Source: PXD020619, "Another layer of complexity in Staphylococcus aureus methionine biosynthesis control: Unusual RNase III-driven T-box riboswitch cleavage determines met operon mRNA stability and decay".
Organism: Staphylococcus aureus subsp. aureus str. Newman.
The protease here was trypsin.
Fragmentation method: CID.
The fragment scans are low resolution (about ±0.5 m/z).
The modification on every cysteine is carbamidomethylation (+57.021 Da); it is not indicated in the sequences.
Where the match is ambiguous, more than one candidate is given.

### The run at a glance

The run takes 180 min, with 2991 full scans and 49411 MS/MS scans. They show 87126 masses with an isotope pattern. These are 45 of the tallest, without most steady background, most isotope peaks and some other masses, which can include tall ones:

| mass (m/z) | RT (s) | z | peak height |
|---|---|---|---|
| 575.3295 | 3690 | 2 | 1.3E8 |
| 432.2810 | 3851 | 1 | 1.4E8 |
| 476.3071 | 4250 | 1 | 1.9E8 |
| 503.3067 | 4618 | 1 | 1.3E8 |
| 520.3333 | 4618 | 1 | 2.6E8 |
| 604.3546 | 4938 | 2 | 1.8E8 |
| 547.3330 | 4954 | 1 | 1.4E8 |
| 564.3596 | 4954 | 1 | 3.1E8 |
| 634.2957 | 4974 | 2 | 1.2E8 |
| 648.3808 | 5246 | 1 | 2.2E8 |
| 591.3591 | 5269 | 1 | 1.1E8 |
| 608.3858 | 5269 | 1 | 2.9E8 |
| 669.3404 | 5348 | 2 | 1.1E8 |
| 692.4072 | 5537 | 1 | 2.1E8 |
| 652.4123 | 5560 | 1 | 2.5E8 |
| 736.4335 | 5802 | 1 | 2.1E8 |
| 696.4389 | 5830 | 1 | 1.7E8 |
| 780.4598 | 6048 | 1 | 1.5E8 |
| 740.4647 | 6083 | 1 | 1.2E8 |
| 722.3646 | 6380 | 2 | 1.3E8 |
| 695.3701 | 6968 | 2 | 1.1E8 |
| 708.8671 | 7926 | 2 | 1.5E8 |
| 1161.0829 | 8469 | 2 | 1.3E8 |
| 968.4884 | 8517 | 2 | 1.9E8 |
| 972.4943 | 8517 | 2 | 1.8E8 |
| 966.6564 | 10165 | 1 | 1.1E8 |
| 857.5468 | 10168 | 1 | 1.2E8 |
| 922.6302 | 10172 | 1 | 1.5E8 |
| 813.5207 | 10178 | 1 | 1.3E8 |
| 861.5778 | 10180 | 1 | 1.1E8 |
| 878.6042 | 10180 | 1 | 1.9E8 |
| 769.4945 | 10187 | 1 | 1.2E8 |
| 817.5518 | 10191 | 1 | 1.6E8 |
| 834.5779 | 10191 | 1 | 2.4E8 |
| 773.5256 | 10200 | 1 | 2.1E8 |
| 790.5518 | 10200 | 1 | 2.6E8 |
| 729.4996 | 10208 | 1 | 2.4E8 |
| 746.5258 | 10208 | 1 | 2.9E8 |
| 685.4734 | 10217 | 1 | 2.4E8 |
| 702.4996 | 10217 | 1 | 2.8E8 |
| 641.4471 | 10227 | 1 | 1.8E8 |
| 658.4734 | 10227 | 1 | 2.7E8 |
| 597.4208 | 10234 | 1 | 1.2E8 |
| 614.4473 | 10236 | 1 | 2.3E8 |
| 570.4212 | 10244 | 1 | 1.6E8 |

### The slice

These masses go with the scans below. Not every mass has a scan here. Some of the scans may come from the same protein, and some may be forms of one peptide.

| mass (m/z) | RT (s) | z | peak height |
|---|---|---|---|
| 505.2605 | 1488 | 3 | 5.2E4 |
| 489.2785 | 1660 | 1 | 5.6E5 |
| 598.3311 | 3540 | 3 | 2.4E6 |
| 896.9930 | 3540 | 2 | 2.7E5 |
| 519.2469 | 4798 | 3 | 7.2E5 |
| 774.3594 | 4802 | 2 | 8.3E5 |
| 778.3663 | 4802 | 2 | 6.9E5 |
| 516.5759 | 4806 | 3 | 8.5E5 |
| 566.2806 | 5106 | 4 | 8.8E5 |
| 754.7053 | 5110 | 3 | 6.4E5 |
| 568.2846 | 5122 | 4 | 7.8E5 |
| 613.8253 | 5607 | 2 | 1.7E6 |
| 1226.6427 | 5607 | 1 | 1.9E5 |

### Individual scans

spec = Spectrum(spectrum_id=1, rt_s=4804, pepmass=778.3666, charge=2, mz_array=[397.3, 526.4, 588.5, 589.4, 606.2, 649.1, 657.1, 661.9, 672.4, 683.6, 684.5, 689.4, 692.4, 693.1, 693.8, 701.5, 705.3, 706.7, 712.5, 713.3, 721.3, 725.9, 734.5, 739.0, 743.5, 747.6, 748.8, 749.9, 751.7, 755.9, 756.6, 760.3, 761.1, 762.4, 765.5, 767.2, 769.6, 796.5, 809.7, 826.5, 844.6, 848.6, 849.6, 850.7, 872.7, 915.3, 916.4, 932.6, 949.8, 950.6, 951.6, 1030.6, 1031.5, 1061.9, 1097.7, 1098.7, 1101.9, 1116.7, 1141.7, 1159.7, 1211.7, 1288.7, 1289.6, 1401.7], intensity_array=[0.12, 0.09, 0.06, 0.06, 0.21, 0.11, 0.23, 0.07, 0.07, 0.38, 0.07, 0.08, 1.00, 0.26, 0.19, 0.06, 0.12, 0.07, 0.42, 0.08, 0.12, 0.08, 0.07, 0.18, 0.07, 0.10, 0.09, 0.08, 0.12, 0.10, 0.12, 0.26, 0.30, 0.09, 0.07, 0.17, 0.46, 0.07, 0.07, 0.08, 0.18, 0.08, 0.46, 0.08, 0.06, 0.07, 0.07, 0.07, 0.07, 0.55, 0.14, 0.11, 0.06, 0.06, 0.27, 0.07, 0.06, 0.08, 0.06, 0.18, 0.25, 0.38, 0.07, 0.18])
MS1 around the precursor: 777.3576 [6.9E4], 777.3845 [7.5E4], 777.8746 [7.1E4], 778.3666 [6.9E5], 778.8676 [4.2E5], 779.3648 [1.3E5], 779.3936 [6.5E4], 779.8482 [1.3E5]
Ions assigned: 397.3 [y3+], 526.4 [y4+], 712.5 [y5+], 849.6 [y6+], 950.6 [y7+], 1097.7 [y8+], 1211.7 [y9+], 657.1 [y10++], 692.4 [y11++], 844.6 [b8+], 1030.6 [b9+], 1159.7 [b10+], 1288.7 [b11+], 1401.7 [b12+], 701.5 [b12++], 932.6 [y7-H2O+], 683.6 [y11-H2O++], 588.5 [b6-H2O+], 589.4 [b6-NH3+], 689.4 [b7-H2O+], 826.5 [b8-H2O+], 606.2 [b6+ or y9++], 769.6 [precursor-H2O++], 713.3 [y5+ isotope], 850.7 [y6+ isotope], 951.6 [y7+ isotope], 1031.5 [b9+ isotope], 1098.7 [y8+ isotope], 1289.6 [b11+ isotope]
Candidate peptides:
1. GDATNFTHWEELK(+8) (almost certain)
Protein: Glucose-6-phosphate 1-dehydrogenase (zwf, A0A0H3KGM7)

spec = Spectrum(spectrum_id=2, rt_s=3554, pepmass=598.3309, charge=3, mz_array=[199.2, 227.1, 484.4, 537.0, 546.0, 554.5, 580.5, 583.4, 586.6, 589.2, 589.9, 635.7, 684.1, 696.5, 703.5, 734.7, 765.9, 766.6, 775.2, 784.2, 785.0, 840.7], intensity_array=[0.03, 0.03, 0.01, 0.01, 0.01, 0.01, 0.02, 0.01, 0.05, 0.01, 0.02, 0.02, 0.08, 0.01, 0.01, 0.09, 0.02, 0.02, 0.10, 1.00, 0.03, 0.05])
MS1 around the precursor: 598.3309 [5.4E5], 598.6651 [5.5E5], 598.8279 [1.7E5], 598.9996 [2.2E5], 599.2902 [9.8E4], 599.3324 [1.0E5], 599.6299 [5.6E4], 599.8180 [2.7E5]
Ions assigned: 684.1 [y13++], 734.7 [y14++], 784.2 [y15++], 840.7 [y16++], 227.1 [b2+], 775.2 [y15-H2O++], 586.6 [b12-H2O++], 199.2 [a2+]
Candidate peptides:
1. IIVTPHLGASTVEAQEK (highly likely)
Protein: D-3-phosphoglycerate dehydrogenase (serA, A0A0H3KDB7)

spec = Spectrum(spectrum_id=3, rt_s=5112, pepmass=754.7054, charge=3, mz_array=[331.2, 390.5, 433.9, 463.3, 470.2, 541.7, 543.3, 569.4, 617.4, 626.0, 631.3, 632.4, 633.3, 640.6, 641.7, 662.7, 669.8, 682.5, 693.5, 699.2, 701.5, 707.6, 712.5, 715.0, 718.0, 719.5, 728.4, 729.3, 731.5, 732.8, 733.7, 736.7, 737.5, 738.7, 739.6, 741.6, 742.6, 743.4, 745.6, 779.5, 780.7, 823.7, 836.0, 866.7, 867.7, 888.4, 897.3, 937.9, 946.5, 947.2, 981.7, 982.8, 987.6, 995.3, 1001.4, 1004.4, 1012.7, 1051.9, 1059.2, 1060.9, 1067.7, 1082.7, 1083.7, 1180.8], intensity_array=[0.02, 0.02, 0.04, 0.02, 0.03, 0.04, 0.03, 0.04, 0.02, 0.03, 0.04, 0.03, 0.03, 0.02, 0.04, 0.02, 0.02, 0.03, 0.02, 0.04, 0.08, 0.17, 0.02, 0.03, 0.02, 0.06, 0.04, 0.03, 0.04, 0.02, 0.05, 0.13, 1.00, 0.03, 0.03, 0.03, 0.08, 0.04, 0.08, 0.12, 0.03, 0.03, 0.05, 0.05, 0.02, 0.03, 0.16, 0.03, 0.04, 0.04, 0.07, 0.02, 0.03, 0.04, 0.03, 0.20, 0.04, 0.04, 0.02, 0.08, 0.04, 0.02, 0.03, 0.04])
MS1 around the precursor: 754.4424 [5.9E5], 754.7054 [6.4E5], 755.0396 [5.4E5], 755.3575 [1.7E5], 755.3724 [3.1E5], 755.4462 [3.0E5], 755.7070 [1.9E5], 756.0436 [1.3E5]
Ions assigned: 569.4 [y5+], 682.5 [y6+], 779.5 [y7+], 866.7 [y8+], 981.7 [y9+], 1082.7 [y10+], 823.7 [y15++], 1004.4 [y18++], 1060.9 [y19++], 707.6 [y19+++], 1012.7 [b9+], 1180.8 [b11+], 742.6 [b14++], 897.3 [y16++ or b17++], 780.7 [y7+ isotope], 867.7 [y8+ isotope], 982.8 [y9+ isotope]
Candidate peptides:
1. AAIDVFEHEPATDSPLVAHDK (almost certain)
Protein: D-3-phosphoglycerate dehydrogenase (serA, A0A0H3KDB7)

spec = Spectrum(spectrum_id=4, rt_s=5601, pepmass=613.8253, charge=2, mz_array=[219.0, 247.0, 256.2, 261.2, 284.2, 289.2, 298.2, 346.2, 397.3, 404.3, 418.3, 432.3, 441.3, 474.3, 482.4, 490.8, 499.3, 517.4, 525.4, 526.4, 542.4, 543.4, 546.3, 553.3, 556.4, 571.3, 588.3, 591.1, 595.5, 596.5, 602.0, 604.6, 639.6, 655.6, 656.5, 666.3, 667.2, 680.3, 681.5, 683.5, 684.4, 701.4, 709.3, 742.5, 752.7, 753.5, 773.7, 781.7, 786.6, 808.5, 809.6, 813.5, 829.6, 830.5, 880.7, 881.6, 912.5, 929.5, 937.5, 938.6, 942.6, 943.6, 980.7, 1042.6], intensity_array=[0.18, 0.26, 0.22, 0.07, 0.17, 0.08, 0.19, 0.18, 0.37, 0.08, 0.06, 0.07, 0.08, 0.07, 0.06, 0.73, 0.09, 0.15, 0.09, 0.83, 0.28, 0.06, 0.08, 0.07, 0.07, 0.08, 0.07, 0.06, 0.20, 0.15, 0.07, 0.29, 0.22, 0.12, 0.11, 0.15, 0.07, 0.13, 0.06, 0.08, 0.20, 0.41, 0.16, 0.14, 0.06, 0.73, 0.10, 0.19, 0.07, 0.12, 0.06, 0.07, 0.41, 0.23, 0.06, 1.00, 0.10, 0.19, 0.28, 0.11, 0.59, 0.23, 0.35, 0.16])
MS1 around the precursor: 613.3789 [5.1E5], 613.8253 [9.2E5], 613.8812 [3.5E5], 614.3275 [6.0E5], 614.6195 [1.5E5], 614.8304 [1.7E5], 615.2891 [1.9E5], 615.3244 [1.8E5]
Ions assigned: 298.2 [y2+], 397.3 [y3+], 526.4 [y4+], 639.6 [y5+], 753.5 [y6+], 881.6 [y7+], 441.3 [y7++], 980.7 [y8+], 490.8 [y8++], 556.4 [y9++], 247.0 [b2+], 346.2 [b3+], 474.3 [b4+], 588.3 [b5+], 701.4 [b6+], 929.5 [b8+], 1042.6 [b9+], 432.3 [y7-H2O++], 571.3 [b5-NH3+], 683.5 [b6-H2O+], 684.4 [b6-NH3+], 813.5 [b7-NH3+], 912.5 [b8-NH3+], 219.0 [a2+]
Candidate peptides:
1. DMVQNIEVLR(+10) (almost certain)
Protein: Glucose-6-phosphate 1-dehydrogenase (zwf, A0A0H3KGM7)

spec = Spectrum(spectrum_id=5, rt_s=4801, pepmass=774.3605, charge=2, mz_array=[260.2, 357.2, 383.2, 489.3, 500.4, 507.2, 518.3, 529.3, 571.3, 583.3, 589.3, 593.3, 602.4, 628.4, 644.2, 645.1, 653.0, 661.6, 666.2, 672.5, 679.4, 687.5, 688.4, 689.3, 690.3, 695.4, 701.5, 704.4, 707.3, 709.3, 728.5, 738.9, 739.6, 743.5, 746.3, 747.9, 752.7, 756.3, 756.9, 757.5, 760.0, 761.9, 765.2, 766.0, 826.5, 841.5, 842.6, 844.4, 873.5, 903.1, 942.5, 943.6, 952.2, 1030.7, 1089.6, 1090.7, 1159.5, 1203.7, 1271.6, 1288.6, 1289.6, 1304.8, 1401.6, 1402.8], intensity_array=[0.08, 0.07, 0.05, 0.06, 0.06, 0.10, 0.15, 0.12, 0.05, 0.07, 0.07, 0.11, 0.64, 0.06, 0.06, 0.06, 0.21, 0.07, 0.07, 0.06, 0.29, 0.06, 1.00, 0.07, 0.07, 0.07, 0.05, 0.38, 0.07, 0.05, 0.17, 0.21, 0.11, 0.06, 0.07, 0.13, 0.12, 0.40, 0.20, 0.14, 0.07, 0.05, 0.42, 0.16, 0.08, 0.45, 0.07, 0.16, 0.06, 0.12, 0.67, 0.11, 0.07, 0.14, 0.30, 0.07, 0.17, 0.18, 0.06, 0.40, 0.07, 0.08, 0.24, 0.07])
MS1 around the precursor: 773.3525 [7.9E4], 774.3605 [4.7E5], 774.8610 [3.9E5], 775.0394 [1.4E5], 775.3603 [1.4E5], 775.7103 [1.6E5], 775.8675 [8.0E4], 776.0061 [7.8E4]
Against scan 1, this peptide measures about 8.01 Da lighter. Shared peaks include that scan's b8+, b10+, b11+ and b12+. Shifted by that mass: that scan's y4+ to 518.3, y5+ to 704.4, y6+ to 841.5, y7+ to 942.5, y8+ to 1089.6.
Ions assigned: 260.2 [y2+], 518.3 [y4+], 704.4 [y5+], 841.5 [y6+], 942.5 [y7+], 1089.6 [y8+], 1203.7 [y9+], 602.4 [y9++], 1304.8 [y10+], 653.0 [y10++], 688.4 [y11++], 707.3 [b7+], 844.4 [b8+], 1159.5 [b10+], 1288.6 [b11+], 1401.6 [b12+], 500.4 [y4-H2O+], 593.3 [y9-H2O++], 589.3 [b6-NH3+], 690.3 [b7-NH3+], 826.5 [b8-H2O+], 1271.6 [b11-NH3+], 679.4 [y11-H2O++ or a7+], 765.2 [precursor-H2O++], 842.6 [y6+ isotope], 943.6 [y7+ isotope], 1090.7 [y8+ isotope], 1289.6 [b11+ isotope], 1402.8 [b12+ isotope]
Candidate peptides:
1. GDATNFTHWEELK (almost certain)
Protein: Glucose-6-phosphate 1-dehydrogenase (zwf, A0A0H3KGM7)

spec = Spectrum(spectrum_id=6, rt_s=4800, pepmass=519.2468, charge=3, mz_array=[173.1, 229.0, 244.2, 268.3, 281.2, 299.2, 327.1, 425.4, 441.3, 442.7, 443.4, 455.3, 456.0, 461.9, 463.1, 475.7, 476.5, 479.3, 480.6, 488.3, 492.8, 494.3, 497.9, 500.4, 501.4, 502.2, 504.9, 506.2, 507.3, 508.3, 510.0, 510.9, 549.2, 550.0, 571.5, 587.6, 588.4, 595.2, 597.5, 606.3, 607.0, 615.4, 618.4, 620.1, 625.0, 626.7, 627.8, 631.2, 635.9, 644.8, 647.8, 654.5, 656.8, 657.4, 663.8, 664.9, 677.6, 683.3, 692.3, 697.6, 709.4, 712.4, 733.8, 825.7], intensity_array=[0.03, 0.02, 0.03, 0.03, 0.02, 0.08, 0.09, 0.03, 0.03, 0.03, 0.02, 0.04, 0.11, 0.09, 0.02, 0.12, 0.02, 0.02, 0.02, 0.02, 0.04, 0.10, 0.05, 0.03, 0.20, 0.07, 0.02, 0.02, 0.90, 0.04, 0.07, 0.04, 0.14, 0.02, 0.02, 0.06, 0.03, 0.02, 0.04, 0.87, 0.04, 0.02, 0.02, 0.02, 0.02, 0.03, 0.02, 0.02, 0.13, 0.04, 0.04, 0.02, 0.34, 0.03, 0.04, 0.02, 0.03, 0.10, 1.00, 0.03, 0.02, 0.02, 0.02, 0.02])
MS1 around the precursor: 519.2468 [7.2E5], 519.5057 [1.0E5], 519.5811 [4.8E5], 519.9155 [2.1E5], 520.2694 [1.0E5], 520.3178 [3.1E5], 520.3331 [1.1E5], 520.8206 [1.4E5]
Against scan 5, this peptide measures about 8.01 Da heavier. Moved by the same mass, divided by the ion's charge: that scan's y2+ to 268.3, y10++ to 656.8, y11++ to 692.3.
Ions assigned: 268.3 [y2+], 425.4 [y6++], 475.7 [y7++], 549.2 [y8++], 656.8 [y10++], 692.3 [y11++], 461.9 [y11+++], 173.1 [b2+], 244.2 [b3+], 644.8 [b11++], 683.3 [y11-H2O++], 327.1 [b4-H2O+], 635.9 [b11-H2O++], 606.3 [b6+ or y9++]
Candidate peptides:
1. GDATNFTHWEELK(+8) (almost certain)
Protein: Glucose-6-phosphate 1-dehydrogenase (zwf, A0A0H3KGM7)

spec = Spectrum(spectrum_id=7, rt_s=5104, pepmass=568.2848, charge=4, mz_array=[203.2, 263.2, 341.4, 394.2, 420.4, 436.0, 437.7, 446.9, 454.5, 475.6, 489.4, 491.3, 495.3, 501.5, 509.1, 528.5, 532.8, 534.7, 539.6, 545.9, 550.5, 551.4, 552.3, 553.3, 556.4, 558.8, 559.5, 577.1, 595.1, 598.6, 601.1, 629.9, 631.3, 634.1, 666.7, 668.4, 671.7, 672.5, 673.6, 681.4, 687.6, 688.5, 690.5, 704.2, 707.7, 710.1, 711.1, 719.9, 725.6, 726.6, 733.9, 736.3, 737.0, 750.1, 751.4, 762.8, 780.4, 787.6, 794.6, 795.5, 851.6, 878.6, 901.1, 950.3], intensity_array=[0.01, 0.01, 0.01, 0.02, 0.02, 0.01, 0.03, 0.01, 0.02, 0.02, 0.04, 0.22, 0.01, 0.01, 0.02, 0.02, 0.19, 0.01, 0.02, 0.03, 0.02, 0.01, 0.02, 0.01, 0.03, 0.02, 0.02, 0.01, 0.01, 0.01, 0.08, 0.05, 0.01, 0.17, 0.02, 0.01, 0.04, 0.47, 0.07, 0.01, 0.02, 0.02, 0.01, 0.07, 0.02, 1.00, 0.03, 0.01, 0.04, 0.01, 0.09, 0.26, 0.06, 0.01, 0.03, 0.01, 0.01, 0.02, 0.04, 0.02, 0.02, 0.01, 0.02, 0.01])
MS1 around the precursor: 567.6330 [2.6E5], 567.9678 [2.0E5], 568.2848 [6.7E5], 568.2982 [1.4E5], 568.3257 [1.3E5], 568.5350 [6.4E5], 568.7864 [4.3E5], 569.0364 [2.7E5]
Ions assigned: 437.7 [y8++], 545.9 [y10++], 629.9 [y12++], 509.1 [y14+++], 601.1 [y16+++], 634.1 [y17+++], 672.5 [y18+++], 710.1 [y19+++]
Candidate peptides:
1. AAIDVFEHEPATDSPLVAHDK(+8) (almost certain)
Protein: D-3-phosphoglycerate dehydrogenase (serA, A0A0H3KDB7)

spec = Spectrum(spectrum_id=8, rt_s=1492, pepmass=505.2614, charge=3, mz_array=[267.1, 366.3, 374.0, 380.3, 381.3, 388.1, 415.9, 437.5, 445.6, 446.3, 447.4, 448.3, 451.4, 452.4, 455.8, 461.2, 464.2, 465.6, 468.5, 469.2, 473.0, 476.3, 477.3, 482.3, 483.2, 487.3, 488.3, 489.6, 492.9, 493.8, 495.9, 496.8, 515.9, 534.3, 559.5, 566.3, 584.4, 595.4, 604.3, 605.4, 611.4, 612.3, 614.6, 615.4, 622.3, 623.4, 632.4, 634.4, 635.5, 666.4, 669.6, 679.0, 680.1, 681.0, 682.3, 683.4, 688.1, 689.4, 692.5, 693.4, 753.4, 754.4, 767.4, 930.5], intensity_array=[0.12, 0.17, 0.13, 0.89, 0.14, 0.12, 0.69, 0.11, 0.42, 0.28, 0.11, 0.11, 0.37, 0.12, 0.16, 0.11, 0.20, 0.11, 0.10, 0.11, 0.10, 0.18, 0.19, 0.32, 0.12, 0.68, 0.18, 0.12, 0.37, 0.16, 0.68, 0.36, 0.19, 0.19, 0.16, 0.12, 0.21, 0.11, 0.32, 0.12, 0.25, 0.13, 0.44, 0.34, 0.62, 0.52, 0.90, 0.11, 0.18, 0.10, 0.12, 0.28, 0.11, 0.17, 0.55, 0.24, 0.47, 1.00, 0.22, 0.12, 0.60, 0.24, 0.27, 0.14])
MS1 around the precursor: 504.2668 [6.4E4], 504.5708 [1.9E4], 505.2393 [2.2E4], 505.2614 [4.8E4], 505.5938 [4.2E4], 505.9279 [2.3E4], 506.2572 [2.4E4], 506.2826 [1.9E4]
Ions assigned: 476.3 [y3+], 604.3 [y4+], 767.4 [y5+], 930.5 [y6+], 534.3 [y7++], 632.4 [y9++], 689.4 [y10++], 584.4 [b5+], 455.8 [b7++], 605.4 [y4+ isotope]
Candidate peptides:
1. K(+8)NPVHYYQYQR(+10) (almost certain)
Protein: Peptide methionine sulfoxide reductase MsrA 2 (msrA2, P65445)

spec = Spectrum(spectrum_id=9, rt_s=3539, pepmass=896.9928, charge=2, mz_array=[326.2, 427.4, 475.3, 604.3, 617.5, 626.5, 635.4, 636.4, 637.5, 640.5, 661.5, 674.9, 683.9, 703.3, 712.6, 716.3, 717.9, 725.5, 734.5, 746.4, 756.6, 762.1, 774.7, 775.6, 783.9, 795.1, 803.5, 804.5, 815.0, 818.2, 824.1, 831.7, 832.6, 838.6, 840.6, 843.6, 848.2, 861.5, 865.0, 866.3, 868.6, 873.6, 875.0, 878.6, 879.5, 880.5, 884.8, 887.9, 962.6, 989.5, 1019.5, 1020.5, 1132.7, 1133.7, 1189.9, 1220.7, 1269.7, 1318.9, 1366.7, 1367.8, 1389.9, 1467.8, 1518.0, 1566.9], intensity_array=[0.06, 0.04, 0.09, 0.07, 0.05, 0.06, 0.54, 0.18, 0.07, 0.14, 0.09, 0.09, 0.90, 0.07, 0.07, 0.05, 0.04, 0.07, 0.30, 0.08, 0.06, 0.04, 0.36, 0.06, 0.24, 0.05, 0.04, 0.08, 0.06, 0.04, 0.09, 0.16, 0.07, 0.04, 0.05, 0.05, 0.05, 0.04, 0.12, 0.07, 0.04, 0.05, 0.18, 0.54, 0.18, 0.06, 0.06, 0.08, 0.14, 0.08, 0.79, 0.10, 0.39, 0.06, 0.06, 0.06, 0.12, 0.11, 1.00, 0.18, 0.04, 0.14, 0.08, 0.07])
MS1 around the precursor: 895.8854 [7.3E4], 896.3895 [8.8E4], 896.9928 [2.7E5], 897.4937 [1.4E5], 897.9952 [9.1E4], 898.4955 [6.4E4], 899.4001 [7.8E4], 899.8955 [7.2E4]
Same neutral mass as scan 2, at another charge and at about the same time. The peaks in common include scan 2's y13++, y14++, y15++ and y16++.
Ions assigned: 475.3 [y4+], 604.3 [y5+], 703.3 [y6+], 804.5 [y7+], 962.6 [y9+], 1019.5 [y10+], 1132.7 [y11+], 1269.7 [y12+], 635.4 [y12++], 1366.7 [y13+], 683.9 [y13++], 1467.8 [y14+], 734.5 [y14++], 1566.9 [y15+], 783.9 [y15++], 840.6 [y16++], 326.2 [b3+], 427.4 [b4+], 661.5 [b6+], 774.7 [b7+], 989.5 [b10+], 1189.9 [b12+], 1318.9 [b13+], 1389.9 [b14+], 1518.0 [b15+], 824.1 [b16++], 873.6 [y8-H2O+], 674.9 [y13-H2O++], 756.6 [b7-H2O+], 746.4 [a7+], 803.5 [a8+], 831.7 [b8+ or y16-H2O++], 775.6 [b7+ isotope], 1020.5 [y10+ isotope], 1133.7 [y11+ isotope], 1367.8 [y13+ isotope]
Candidate peptides:
1. IIVTPHLGASTVEAQEK (almost certain)
Protein: D-3-phosphoglycerate dehydrogenase (serA, A0A0H3KDB7)

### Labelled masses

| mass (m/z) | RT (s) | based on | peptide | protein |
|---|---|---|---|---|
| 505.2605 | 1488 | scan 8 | K(+8)NPVHYYQYQR(+10) | msrA2 |
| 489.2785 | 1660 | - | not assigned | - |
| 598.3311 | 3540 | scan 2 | IIVTPHLGASTVEAQEK | serA |
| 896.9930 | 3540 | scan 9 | IIVTPHLGASTVEAQEK | serA |
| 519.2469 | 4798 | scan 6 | GDATNFTHWEELK(+8) | zwf |
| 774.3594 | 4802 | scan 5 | GDATNFTHWEELK | zwf |
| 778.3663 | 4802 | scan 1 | GDATNFTHWEELK(+8) | zwf |
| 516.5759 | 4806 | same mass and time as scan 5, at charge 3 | GDATNFTHWEELK | zwf |
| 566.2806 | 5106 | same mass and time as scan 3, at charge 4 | AAIDVFEHEPATDSPLVAHDK | serA |
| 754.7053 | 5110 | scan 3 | AAIDVFEHEPATDSPLVAHDK | serA |
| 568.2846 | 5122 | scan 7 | AAIDVFEHEPATDSPLVAHDK(+8) | serA |
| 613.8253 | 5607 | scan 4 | DMVQNIEVLR(+10) | zwf |
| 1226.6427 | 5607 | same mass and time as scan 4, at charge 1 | DMVQNIEVLR(+10) | zwf |

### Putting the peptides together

- Scans 1, 4, 5 and 6: 2 peptides of Glucose-6-phosphate 1-dehydrogenase (zwf, A0A0H3KGM7). These scans cover residues 187-196 and 433-445 of its 494 residues.
- Scans 2, 3, 7 and 9: 2 peptides of D-3-phosphoglycerate dehydrogenase (serA, A0A0H3KDB7). These scans cover residues 255-292 of its 534 residues.